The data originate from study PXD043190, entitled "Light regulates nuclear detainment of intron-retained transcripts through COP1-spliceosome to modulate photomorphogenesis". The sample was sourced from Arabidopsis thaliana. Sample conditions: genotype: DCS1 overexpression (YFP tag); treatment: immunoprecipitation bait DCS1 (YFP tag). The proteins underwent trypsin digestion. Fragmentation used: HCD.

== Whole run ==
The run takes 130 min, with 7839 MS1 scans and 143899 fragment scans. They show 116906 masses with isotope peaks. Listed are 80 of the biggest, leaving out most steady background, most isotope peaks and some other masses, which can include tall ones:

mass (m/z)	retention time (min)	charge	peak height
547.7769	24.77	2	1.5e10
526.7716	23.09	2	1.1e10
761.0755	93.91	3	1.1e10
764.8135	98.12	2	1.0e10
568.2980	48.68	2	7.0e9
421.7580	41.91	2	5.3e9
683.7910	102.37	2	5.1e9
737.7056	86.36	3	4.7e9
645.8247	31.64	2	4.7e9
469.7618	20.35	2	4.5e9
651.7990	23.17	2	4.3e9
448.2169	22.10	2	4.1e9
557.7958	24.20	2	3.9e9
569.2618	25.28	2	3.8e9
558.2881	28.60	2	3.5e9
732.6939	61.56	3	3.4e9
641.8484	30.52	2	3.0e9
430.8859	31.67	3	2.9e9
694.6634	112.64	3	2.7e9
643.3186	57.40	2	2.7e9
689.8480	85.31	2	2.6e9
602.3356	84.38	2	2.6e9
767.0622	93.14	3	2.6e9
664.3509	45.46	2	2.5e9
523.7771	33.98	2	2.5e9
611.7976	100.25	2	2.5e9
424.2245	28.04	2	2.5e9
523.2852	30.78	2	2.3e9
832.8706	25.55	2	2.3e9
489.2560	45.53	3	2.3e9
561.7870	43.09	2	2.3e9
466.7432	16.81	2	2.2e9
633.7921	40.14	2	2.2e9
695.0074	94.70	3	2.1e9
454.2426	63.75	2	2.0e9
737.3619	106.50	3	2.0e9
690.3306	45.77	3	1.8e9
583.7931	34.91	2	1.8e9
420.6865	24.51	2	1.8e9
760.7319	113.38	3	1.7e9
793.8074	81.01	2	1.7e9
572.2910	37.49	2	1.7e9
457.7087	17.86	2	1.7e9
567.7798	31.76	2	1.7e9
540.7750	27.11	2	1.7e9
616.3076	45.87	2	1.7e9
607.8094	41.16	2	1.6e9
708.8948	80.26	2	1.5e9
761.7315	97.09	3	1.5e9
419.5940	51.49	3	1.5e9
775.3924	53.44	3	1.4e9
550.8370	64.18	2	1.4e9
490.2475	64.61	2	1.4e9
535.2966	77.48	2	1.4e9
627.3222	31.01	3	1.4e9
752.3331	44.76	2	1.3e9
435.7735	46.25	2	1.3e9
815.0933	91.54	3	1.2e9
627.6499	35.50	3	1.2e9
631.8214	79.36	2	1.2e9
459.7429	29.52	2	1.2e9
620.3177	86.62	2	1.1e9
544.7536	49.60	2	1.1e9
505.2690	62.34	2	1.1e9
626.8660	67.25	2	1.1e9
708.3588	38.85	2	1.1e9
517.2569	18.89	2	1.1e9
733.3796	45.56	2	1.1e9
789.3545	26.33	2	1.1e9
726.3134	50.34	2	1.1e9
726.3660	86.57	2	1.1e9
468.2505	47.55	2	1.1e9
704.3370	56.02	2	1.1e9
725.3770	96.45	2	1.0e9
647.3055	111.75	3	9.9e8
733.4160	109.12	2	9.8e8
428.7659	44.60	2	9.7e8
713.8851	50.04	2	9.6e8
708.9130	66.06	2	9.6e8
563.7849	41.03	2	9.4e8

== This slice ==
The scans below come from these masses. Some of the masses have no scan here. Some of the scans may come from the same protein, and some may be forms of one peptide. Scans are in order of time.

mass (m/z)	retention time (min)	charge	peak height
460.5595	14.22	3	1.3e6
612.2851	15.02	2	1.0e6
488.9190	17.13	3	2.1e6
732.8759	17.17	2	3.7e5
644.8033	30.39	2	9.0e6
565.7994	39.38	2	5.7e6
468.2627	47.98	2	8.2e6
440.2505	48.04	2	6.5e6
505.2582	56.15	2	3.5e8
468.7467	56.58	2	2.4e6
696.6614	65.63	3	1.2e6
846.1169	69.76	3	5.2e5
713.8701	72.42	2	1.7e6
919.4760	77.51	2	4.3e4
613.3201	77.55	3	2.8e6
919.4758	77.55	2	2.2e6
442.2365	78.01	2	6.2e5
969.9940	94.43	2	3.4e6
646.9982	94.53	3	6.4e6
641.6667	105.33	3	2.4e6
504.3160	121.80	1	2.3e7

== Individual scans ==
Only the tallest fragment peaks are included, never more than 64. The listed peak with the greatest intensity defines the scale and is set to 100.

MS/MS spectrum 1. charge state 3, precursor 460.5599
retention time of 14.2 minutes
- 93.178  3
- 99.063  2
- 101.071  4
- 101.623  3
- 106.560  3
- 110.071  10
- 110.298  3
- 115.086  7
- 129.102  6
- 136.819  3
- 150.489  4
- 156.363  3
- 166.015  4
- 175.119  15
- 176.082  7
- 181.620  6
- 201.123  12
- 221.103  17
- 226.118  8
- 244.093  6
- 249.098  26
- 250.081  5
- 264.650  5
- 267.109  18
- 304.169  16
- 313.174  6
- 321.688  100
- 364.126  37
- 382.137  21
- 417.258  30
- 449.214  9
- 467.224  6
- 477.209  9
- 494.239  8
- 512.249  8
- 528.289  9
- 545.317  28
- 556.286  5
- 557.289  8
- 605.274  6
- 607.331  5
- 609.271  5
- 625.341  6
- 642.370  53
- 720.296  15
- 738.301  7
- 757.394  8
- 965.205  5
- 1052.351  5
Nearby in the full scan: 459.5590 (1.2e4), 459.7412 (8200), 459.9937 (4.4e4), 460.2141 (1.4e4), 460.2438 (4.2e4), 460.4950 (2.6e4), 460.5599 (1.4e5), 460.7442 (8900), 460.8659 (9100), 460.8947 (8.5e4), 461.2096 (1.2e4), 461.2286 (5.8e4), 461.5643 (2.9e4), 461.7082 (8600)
Possible identities:
* EHDLQDPQNKR, probability 99%
What each peak is: {"immonium Q": 101.071, "immonium H": 110.071, "y1": 175.119, "PQ internal": 226.118, "QD internal": 244.093, "b2-H2O": 249.098, "y4-NH3++": 264.650, "b2": 267.109, "y5-NH3++": 313.174, "y5++": 321.688, "b3-H2O": 364.126, "b3": 382.137, "y3": 417.258, "b4-H2O": 477.209, "HDLQ internal": 494.239, "y4-NH3": 528.289, "y4": 545.317, "y9++": 557.289, "b5-H2O": 605.274, "y5-NH3": 625.341, "y5": 642.370, "b6-H2O": 720.296, "b6": 738.301, "y6": 757.394}

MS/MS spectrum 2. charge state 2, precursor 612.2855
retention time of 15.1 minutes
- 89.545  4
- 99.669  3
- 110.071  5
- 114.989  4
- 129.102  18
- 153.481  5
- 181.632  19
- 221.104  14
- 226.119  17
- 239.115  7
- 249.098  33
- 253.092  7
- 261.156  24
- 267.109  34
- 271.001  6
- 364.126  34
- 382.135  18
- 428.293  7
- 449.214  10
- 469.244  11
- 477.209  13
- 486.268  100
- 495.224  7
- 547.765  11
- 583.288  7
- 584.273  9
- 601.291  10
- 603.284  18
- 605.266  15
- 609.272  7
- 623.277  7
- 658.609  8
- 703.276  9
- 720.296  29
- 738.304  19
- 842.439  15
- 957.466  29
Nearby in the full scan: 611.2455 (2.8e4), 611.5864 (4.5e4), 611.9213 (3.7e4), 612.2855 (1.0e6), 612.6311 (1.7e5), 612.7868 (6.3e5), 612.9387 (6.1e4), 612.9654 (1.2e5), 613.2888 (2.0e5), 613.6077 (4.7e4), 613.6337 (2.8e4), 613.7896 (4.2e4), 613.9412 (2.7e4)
Compared with scan 1, the neutral mass is about 156.10 Da lighter. Shared peaks include scan 1's b2, b3 and b6. Moved by the same mass: scan 1's y3 to 261.156 (y2 here), y5 to 486.268 (y4 here), y6 to 601.291 (y5 here).
Possible identities:
* EHDLQDPQNK, probability 99%
What each peak is: {"immonium H": 110.071, "y1-H2O": 129.102, "PQ internal": 226.119, "a2": 239.115, "b2-H2O": 249.098, "HD internal": 253.092, "y2": 261.156, "b2": 267.109, "b3-H2O": 364.126, "b3": 382.135, "y4-NH3": 469.244, "b4-H2O": 477.209, "y4": 486.268, "b4": 495.224, "y9++": 547.765, "y5-H2O": 583.288, "y5-NH3": 584.273, "y5": 601.291, "precursor-H2O++": 603.284, "b5-H2O": 605.266, "b5": 623.277, "b6-H2O": 720.296, "b6": 738.304, "y7": 842.439, "y8": 957.466}

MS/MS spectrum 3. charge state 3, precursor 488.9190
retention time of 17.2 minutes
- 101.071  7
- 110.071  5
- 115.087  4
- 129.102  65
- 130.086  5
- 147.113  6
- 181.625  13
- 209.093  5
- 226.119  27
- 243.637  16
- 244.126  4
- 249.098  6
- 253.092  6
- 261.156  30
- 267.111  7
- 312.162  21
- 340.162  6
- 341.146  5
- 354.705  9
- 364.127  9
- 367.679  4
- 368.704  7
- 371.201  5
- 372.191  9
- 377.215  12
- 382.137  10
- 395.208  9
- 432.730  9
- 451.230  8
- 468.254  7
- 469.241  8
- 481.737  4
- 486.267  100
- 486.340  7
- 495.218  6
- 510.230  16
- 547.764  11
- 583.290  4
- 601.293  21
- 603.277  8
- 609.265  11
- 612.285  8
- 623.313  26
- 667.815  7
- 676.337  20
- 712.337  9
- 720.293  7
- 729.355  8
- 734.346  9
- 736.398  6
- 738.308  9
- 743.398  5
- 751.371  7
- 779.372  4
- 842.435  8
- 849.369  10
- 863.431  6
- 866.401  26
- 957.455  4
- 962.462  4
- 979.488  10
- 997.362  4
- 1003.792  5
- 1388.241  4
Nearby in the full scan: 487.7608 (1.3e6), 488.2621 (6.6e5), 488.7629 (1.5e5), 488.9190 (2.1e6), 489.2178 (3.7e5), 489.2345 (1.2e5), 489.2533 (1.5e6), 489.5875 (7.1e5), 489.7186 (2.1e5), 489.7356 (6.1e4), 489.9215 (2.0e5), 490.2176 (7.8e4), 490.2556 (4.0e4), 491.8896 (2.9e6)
Compared with scan 2, the neutral mass is about 241.18 Da heavier. Recurring here: scan 2's y2, y4, y5, y7, y8 and y9++. Moved by the same mass: that scan's b3 to 623.313 (b5 here), b4 to 736.398 (b6 here), b6 to 979.488 (b8 here).
Possible identities:
* IKEHDLQDPQNK, probability 99%
What each peak is: {"immonium Q": 101.071, "immonium H": 110.071, "y1-H2O": 129.102, "y1-NH3": 130.086, "y1": 147.113, "PQ internal": 226.119, "y4++": 243.637, "y2-NH3": 244.126, "HD internal": 253.092, "y2": 261.156, "b5++": 312.162, "PQN internal": 340.162, "QDP internal": 341.146, "EHD-H2O internal": 364.127, "b6++": 368.704, "y3-H2O": 371.201, "y3-NH3": 372.191, "EHD internal": 382.137, "b7++": 432.730, "y4-H2O": 468.254, "y4-NH3": 469.241, "b8-NH3++": 481.737, "y4": 486.267, "EHDL internal": 495.218, "KEHD internal": 510.230, "y9++": 547.764, "y5-H2O": 583.290, "y5": 601.293, "y10-H2O++": 603.277, "y10++": 612.285, "b5": 623.313, "y11-NH3++": 667.815, "y11++": 676.337, "y6": 729.355, "b6": 736.398, "y7": 842.435, "y8": 957.455, "b8-NH3": 962.462, "b8": 979.488}

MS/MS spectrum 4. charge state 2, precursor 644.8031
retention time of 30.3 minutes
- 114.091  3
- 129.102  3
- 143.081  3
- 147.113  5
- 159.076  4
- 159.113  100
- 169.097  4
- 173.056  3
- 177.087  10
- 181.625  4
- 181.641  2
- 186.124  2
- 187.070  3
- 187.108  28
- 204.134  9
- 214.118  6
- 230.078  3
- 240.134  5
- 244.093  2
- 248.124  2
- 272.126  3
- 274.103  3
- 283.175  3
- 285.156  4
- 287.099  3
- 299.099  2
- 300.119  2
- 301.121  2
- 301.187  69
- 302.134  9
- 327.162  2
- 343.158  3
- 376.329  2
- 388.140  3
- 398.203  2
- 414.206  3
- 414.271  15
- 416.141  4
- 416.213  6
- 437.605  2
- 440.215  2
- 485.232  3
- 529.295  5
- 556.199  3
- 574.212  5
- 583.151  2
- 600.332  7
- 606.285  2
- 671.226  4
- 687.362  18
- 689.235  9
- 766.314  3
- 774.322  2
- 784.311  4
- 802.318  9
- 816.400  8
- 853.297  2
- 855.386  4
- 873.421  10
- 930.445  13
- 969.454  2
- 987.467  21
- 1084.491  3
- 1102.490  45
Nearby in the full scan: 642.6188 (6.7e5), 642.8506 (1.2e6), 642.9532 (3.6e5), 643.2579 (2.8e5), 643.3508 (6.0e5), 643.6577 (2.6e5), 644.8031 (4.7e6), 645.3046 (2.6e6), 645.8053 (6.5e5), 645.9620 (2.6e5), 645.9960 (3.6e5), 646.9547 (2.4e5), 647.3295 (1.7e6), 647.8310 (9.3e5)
Possible identities:
* SVDGGGESADLPGK, probability 99%
What each peak is: {"y1-H2O": 129.102, "y1": 147.113, "SA internal": 159.076, "a2": 159.113, "b2-H2O": 169.097, "DG internal": 173.056, "y2-H2O": 186.124, "GE internal": 187.070, "b2": 187.108, "y2": 204.134, "DGG internal": 230.078, "GGE internal": 244.093, "GES internal": 274.103, "y3-H2O": 283.175, "DGGG internal": 287.099, "y3": 301.187, "b3": 302.134, "y4": 414.271, "y11-H2O++": 485.232, "y5": 529.295, "y6": 600.332, "y7": 687.362, "y8": 816.400, "y9": 873.421, "y10": 930.445, "y11-H2O": 969.454, "y11": 987.467, "y12-H2O": 1084.491, "y12": 1102.490}
Probable co-eluting peptide: AAAAEAATSEPAASA, charge 2, m/z 644.80; its peaks: b2 143.081, y2 177.087, b3 214.118, y3 248.124, b4 285.156, y5 416.213

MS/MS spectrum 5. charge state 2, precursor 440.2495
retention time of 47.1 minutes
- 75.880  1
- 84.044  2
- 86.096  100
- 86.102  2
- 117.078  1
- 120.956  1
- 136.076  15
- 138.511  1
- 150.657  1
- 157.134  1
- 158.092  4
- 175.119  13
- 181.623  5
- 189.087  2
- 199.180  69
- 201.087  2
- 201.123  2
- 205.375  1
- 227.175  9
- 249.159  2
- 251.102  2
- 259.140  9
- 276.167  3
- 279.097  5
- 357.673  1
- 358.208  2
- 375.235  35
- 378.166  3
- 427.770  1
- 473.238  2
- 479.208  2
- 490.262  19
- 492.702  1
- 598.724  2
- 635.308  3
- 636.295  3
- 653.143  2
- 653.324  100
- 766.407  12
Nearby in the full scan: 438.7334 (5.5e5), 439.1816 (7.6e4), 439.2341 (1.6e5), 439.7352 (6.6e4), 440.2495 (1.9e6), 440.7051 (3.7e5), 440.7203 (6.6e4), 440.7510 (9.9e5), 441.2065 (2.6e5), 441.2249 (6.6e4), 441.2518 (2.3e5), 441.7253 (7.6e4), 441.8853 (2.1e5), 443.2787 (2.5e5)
Possible identities:
* LIYDVTR, probability 99%
What each peak is: {"immonium L/I": 86.096, "immonium Y": 136.076, "y1-NH3": 158.092, "y1": 175.119, "a2": 199.180, "VT internal": 201.123, "b2": 227.175, "YD-CO internal": 251.102, "y2-NH3": 259.140, "y2": 276.167, "YD internal": 279.097, "y3-NH3": 358.208, "y3": 375.235, "YDV internal": 378.166, "y4-NH3": 473.238, "y4": 490.262, "y5-H2O": 635.308, "y5-NH3": 636.295, "y5": 653.324, "y6": 766.407}

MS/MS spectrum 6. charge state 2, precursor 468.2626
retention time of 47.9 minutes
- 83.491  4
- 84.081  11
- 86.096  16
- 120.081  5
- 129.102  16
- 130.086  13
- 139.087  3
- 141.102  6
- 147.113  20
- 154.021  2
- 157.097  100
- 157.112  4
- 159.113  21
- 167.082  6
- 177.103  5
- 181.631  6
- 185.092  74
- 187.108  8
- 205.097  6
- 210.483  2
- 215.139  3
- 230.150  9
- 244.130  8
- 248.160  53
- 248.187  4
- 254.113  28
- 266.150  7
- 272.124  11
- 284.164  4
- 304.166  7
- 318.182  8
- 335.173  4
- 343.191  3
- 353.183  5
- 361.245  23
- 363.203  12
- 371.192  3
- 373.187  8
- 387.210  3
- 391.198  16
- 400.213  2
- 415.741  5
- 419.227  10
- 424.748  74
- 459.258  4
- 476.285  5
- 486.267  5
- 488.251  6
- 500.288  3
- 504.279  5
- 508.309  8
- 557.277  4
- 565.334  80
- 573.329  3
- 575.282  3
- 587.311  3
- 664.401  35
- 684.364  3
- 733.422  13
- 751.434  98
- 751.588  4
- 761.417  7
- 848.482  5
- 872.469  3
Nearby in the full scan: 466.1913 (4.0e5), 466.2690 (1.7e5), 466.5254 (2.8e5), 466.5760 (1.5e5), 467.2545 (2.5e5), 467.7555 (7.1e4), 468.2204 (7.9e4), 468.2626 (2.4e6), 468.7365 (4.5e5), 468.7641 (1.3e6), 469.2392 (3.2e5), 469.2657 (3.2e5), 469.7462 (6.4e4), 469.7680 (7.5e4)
Possible identities:
* SPSVGFITK, probability 99%
What each peak is: {"immonium K-NH3": 84.081, "immonium L/I": 86.096, "immonium F": 120.081, "y1-H2O": 129.102, "y1-NH3": 130.086, "y1": 147.113, "a2": 157.097, "SV-CO internal": 159.113, "b2-H2O": 167.082, "GF-CO internal": 177.103, "b2": 185.092, "SV internal": 187.108, "GF internal": 205.097, "IT internal": 215.139, "y2-H2O": 230.150, "a3": 244.130, "y2": 248.160, "b3-H2O": 254.113, "b3": 272.124, "VGF internal": 304.166, "GFI internal": 318.182, "b4-H2O": 353.183, "y3": 361.245, "b4": 371.192, "SVGF internal": 391.198, "y8-H2O++": 415.741, "GFIT internal": 419.227, "y8++": 424.748, "precursor-H2O++": 459.258, "PSVGF internal": 488.251, "y4": 508.309, "b6-H2O": 557.277, "y5": 565.334, "b6": 575.282, "y6": 664.401, "y7-H2O": 733.422, "y7": 751.434, "y8": 848.482}

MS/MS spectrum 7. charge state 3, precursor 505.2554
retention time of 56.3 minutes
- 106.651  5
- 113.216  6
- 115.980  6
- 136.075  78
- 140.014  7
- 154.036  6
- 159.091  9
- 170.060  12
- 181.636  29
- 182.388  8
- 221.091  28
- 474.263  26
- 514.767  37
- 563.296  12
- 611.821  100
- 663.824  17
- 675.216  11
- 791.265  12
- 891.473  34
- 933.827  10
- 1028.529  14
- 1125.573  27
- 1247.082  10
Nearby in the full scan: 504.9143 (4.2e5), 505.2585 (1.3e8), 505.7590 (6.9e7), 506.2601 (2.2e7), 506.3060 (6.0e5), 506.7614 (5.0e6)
Possible identities:
* YGAPPHGGFGVGLER, probability 90%
What each peak is: {"immonium Y": 136.075, "b2": 221.091, "y4": 474.263, "y10++": 514.767, "y11++": 563.296, "y12++": 611.821, "y9": 891.473, "y10": 1028.529, "y11": 1125.573}

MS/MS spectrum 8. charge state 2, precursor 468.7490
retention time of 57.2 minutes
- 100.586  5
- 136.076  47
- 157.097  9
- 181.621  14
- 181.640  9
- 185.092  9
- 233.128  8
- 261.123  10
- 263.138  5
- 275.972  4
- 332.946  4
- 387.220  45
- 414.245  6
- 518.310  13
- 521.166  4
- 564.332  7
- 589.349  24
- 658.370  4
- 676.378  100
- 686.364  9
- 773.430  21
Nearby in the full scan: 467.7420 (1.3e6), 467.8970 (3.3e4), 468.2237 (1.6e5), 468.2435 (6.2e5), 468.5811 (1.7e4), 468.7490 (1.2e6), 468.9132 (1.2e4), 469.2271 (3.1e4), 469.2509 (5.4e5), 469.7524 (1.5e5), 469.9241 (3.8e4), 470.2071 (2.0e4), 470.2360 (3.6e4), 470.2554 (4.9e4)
Possible identities:
* YPSAVRPF, probability 99%
What each peak is: {"immonium Y": 136.076, "PS-CO internal": 157.097, "PS internal": 185.092, "a2": 233.128, "b2": 261.123, "y2": 263.138, "y7++": 387.220, "SAVR internal": 414.245, "y4": 518.310, "y5": 589.349, "y6-H2O": 658.370, "y6": 676.378, "y7": 773.430}

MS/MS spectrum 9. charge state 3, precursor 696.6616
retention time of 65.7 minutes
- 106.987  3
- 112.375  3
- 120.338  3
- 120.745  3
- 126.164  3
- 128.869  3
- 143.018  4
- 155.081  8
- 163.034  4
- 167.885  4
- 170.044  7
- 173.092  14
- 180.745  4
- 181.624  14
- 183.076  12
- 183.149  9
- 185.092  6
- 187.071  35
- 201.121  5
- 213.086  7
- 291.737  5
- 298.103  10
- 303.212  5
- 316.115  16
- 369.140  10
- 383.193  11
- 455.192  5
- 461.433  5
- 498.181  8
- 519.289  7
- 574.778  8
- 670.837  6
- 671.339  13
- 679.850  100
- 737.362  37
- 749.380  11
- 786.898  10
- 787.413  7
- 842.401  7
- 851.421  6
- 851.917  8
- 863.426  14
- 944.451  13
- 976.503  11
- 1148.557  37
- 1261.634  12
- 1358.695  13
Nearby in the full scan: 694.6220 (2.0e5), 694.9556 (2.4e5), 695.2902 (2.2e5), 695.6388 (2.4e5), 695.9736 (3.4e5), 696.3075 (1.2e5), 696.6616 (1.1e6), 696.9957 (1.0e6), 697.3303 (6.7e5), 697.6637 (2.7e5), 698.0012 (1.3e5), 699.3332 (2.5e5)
Possible identities:
* EAGEEVDPLGDLNTESERK, probability 99%
What each peak is: {"a2": 173.092, "b2-H2O": 183.076, "DP-CO internal": 185.092, "GE internal": 187.071, "DP internal": 213.086, "GEE-H2O internal": 298.103, "y2": 303.212, "GEE internal": 316.115, "b4-H2O": 369.140, "DPLG internal": 383.193, "b5-H2O": 498.181, "y4": 519.289, "y10++": 574.778, "y12-H2O++": 670.837, "y12-NH3++": 671.339, "y12++": 679.850, "y13++": 737.362, "y6": 749.380, "y14++": 786.898, "y15++": 851.421, "y15++ isotope": 851.917, "y7": 863.426, "y17++": 944.451, "y8": 976.503, "y10": 1148.557, "y11": 1261.634, "y12": 1358.695}

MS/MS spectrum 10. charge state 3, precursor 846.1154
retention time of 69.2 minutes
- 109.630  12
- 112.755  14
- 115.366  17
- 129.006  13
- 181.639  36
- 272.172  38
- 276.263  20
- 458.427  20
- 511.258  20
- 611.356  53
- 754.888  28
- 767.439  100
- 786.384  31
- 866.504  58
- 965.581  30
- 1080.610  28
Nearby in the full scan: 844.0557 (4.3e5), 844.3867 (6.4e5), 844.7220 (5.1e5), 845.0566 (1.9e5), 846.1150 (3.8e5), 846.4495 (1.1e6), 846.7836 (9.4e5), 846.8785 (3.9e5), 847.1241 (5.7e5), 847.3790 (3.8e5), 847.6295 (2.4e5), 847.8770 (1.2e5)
Possible identities:
* GIM[Oxidation]KPRPVSQAM[Oxidation]QDVVGVPEIPR, probability 90%
What each peak is: {"y2": 272.172, "y5": 611.356, "y7": 767.439, "b14++": 786.384, "y8": 866.504, "y9": 965.581, "y10": 1080.610}

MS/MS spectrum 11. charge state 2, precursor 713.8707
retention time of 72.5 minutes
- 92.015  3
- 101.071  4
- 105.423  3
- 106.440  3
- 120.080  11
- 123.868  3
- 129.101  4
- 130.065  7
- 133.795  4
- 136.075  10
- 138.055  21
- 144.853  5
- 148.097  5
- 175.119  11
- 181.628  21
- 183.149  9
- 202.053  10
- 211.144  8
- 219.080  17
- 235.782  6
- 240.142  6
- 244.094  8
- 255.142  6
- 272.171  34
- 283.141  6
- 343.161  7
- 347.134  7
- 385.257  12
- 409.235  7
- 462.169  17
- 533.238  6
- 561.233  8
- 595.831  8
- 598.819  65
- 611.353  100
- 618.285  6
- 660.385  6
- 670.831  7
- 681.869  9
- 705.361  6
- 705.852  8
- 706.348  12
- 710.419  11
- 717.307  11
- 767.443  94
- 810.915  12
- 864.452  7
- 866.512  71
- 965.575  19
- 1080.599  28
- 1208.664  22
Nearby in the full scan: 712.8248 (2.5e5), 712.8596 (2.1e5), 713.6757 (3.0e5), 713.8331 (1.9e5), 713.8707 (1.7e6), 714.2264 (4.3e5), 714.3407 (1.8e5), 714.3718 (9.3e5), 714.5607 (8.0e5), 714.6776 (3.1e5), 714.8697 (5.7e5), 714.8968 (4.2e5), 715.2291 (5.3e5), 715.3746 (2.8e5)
Relative to scan 10, this peptide measures about 1109.60 Da lighter. Recurring here: scan 10's y2, y5, y7, y8, y9 and y10.
Possible identities:
* AM[Oxidation]QDVVGVPEIPR, probability 99%
What each peak is: {"immonium Q": 101.071, "y1": 175.119, "IP-CO internal": 183.149, "IP internal": 211.144, "b2": 219.080, "QD internal": 244.094, "y2-NH3": 255.142, "y2": 272.171, "b3-CH4SO": 283.141, "QDV internal": 343.161, "b3": 347.134, "y3": 385.257, "b4": 462.169, "a5": 533.238, "b5": 561.233, "y11-H2O++": 595.831, "y5": 611.353, "precursor-CH4SO++": 681.869, "precursor-NH3++": 705.361, "y6": 710.419, "y7": 767.443, "y8": 866.512, "y9": 965.575, "y10": 1080.599, "y11": 1208.664}

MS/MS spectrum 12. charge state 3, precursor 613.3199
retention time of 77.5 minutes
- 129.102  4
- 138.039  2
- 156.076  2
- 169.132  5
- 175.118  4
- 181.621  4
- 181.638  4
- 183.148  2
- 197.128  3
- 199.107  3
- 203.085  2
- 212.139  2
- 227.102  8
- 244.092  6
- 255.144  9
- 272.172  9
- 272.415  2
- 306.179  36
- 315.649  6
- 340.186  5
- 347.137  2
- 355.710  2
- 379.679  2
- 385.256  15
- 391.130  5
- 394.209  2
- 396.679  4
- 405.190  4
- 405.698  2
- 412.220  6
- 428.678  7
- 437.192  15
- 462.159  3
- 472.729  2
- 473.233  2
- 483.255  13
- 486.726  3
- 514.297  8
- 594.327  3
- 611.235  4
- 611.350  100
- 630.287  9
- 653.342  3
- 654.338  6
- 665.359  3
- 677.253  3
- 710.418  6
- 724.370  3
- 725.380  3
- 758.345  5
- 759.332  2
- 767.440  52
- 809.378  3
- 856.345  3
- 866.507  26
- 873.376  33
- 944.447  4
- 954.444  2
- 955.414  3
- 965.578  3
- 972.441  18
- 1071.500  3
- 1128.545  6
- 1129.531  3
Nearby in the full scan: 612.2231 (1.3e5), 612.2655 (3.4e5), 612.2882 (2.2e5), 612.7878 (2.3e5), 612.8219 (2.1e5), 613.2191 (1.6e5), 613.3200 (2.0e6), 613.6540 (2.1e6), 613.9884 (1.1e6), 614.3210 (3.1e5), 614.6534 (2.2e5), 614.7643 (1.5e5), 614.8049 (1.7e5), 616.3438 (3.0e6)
Against scan 11, the neutral mass is about 411.21 Da heavier. Shared peaks include scan 11's y1, y2, y3, y5, y6, y7, y8 and y9. Shifted by that mass: scan 11's b2 to 630.287 (b6 here), b3 to 758.345 (b7 here), b4 to 873.376 (b8 here), b5 to 972.441 (b9 here).
Possible identities:
* PVSQAM[Oxidation]QDVVGVPEIPR, probability 99%
What each peak is: {"a2": 169.132, "y1": 175.118, "b2": 197.128, "PE-CO internal": 199.107, "PE internal": 227.102, "QD internal": 244.092, "y2-NH3": 255.144, "y2": 272.172, "y5++": 306.179, "PEI internal": 340.186, "QAM[Oxidation] internal": 347.137, "y6++": 355.710, "y3": 385.256, "M[Oxidation]QD internal": 391.130, "b4-H2O": 394.209, "b4": 412.220, "b5": 483.255, "y4": 514.297, "y5-NH3": 594.327, "y5": 611.350, "b6": 630.287, "y6": 710.418, "b7": 758.345, "y7": 767.440, "b8-CH4SO": 809.378, "b8-NH3": 856.345, "y8": 866.507, "b8": 873.376, "a9": 944.447, "b9-NH3": 955.414, "y9": 965.578, "b9": 972.441}

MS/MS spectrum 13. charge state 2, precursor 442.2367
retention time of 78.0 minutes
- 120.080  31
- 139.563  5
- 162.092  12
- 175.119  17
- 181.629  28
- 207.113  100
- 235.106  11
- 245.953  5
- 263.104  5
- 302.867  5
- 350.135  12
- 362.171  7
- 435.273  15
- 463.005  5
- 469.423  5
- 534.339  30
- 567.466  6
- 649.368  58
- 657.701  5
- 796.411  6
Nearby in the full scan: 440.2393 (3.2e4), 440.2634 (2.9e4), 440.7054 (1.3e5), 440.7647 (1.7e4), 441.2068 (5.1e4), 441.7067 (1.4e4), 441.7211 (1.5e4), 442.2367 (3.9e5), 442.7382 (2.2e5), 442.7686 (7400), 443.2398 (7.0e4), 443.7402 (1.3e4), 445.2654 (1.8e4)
Possible identities:
* SFDVFIR, probability 95%
What each peak is: {"immonium F": 120.080, "y1": 175.119, "a2": 207.113, "b2": 235.106, "FD internal": 263.104, "b3": 350.135, "FDV internal": 362.171, "y3": 435.273, "y4": 534.339, "y5": 649.368}

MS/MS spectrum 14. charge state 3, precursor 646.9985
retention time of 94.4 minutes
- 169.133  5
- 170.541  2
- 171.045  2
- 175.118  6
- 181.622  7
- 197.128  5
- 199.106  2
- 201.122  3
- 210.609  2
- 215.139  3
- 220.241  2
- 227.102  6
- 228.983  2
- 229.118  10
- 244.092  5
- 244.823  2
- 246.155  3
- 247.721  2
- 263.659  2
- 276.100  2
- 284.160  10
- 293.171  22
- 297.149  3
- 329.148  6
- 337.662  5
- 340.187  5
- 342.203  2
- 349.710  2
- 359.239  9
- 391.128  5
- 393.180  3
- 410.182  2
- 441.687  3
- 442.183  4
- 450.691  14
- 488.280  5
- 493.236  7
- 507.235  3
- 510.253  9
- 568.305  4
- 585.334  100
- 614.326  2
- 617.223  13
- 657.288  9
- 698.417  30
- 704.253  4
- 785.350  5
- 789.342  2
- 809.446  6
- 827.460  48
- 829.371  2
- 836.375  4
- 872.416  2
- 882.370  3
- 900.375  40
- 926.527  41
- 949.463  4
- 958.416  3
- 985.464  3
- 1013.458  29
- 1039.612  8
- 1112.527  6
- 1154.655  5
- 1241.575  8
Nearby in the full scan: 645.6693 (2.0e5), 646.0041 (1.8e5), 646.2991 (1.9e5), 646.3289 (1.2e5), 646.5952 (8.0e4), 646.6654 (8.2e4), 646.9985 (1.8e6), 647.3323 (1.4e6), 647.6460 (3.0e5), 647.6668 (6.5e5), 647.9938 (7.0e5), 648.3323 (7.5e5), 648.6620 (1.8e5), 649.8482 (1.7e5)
Possible identities:
* PVSPEM[Oxidation]QDIVELPEIAR, probability 99%
What each peak is: {"a2": 169.133, "y1": 175.118, "b2": 197.128, "PE-CO internal": 199.106, "DI-CO internal": 201.122, "PE internal": 227.102, "DI internal": 229.118, "QD internal": 244.092, "y2": 246.155, "M[Oxidation]Q internal": 276.100, "b3": 284.160, "y5++": 293.171, "ELP internal": 340.187, "IVE internal": 342.203, "y6++": 349.710, "y3": 359.239, "M[Oxidation]QD internal": 391.128, "y4": 488.280, "b5": 510.253, "y5-NH3": 568.305, "y5": 585.334, "PEM[Oxidation]QD internal": 617.223, "b6": 657.288, "y6": 698.417, "b7": 785.350, "y7-H2O": 809.446, "y7": 827.460, "b8-CH4SO": 836.375, "b8-H2O": 882.370, "b8": 900.375, "y8": 926.527, "b9-CH4SO": 949.463, "a9": 985.464, "b9": 1013.458, "y9": 1039.612, "b10": 1112.527, "b11": 1241.575}

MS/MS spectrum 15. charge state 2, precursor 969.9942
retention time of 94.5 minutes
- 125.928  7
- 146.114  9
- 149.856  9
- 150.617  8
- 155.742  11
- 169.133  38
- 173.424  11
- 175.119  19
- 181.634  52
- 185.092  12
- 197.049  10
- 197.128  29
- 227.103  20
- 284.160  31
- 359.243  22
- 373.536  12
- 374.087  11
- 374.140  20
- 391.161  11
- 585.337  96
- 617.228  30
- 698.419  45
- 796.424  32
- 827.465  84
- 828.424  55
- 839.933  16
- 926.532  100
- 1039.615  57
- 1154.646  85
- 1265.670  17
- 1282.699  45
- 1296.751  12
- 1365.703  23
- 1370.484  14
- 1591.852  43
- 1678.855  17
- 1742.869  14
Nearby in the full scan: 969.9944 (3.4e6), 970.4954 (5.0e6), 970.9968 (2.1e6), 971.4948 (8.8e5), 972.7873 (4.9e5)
Same neutral mass as scan 14, at another charge and at about the same time. Recurring here: scan 14's b3, y1, y3, y5, y6, y7, y8 and y9.
Possible identities:
* PVSPEM[Oxidation]QDIVELPEIAR, probability 98%
What each peak is: {"a2": 169.133, "y1": 175.119, "SP internal": 185.092, "b2": 197.128, "PE internal": 227.103, "b3": 284.160, "y3": 359.243, "PEM[Oxidation] internal": 374.140, "y5": 585.337, "PEM[Oxidation]QD internal": 617.228, "y6": 698.419, "y14-CH4SO++": 796.424, "y7": 827.465, "y14++": 828.424, "y8": 926.532, "y9": 1039.615, "y10": 1154.646, "y11-NH3": 1265.670, "y11": 1282.699, "y15": 1742.869}

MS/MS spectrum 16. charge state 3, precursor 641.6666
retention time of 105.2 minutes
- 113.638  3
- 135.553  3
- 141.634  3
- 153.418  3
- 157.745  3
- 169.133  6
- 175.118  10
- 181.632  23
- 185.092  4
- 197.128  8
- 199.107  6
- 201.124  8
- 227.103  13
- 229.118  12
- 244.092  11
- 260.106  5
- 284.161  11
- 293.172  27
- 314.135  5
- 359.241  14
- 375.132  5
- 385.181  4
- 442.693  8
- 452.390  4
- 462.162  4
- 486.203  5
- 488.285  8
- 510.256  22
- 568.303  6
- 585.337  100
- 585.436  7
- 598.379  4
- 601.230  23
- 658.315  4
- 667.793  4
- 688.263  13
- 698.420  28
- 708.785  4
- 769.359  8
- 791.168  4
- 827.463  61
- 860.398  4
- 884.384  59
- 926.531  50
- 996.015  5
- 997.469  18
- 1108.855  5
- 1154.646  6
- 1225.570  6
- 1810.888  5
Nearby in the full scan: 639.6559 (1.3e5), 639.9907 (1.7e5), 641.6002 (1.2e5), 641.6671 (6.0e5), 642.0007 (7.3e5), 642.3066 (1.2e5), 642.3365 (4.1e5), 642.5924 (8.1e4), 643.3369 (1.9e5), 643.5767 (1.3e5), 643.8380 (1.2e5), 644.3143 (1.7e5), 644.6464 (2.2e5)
Against scan 14, the neutral mass is about 16.00 Da lighter. Shared peaks include that scan's y1, y3, y4, y5, y5++, y6, y7 and y8. Moved by the same mass: that scan's b7 to 769.359, b8 to 884.384, b9 to 997.469, b11 to 1225.570.
Possible identities:
* PVSPEMQDIVELPEIAR, probability 99%
What each peak is: {"a2": 169.133, "y1": 175.118, "SP internal": 185.092, "b2": 197.128, "PE-CO internal": 199.107, "DI-CO internal": 201.124, "PE internal": 227.103, "DI internal": 229.118, "QD internal": 244.092, "MQ internal": 260.106, "b3": 284.161, "y5++": 293.172, "SPE internal": 314.135, "y3": 359.241, "MQD internal": 375.132, "PEMQ internal": 486.203, "y4": 488.285, "b5": 510.256, "y5": 585.337, "PEMQD internal": 601.230, "y6": 698.420, "b7": 769.359, "y7": 827.463, "b8": 884.384, "y8": 926.531, "b9": 997.469, "y10": 1154.646, "b11": 1225.570}

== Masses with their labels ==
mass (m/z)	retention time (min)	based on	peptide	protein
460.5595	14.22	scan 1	EHDLQDPQNKR	hypothetical protein (A0A178UX40)
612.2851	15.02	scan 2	EHDLQDPQNK	hypothetical protein (A0A178UX40)
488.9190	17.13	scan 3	IKEHDLQDPQNK	hypothetical protein (A0A178UX40)
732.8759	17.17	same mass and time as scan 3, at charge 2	IKEHDLQDPQNK	hypothetical protein (A0A178UX40)
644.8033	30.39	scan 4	SVDGGGESADLPGK	RABA1A
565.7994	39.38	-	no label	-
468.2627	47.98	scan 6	SPSVGFITK	UBC5 (or a close relative)
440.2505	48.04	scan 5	LIYDVTR	RABA1A
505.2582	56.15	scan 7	YGAPPHGGFGVGLER	At4g26870
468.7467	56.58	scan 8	YPSAVRPF	At4g26870
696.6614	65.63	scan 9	EAGEEVDPLGDLNTESERK	At4g26870
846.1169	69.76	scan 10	GIM[Oxidation]KPRPVSQAM[Oxidation]QDVVGVPEIPR	hypothetical protein (A0A178UX40)
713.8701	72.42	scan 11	AM[Oxidation]QDVVGVPEIPR	hypothetical protein (A0A178UX40)
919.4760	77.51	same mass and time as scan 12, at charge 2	PVSQAM[Oxidation]QDVVGVPEIPR	hypothetical protein (A0A178UX40)
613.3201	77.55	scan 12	PVSQAM[Oxidation]QDVVGVPEIPR	hypothetical protein (A0A178UX40)
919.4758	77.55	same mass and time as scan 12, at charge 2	PVSQAM[Oxidation]QDVVGVPEIPR	hypothetical protein (A0A178UX40)
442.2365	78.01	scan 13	SFDVFIR	At4g26870 (or a close relative)
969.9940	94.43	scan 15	PVSPEM[Oxidation]QDIVELPEIAR	a variant or close relative of hypothetical protein (A0A178UX40)
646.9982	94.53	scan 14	PVSPEM[Oxidation]QDIVELPEIAR	a variant or close relative of hypothetical protein (A0A178UX40)
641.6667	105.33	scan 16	PVSPEMQDIVELPEIAR	a variant or close relative of hypothetical protein (A0A178UX40)
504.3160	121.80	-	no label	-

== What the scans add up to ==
- Scans 1, 2, 3, 10, 11, 12, 14, 15 and 16: 7 peptides of hypothetical protein (At4g34290, A0A178UX40) or of its close relatives.
- Scans 4 and 5: 2 peptides of Ras-related protein RABA1a (RABA1A, P28185). These scans cover residues 91-97 and 182-195 of its 216 residues.
- Scans 7, 8, 9 and 13: 4 peptides of Aspartate--tRNA ligase 1, cytoplasmic (At4g26870, Q8H104). These scans cover residues 388-406, 425-432, 446-452 and 492-506 of its 532 residues. 1 of the peptides could also come from a close relative.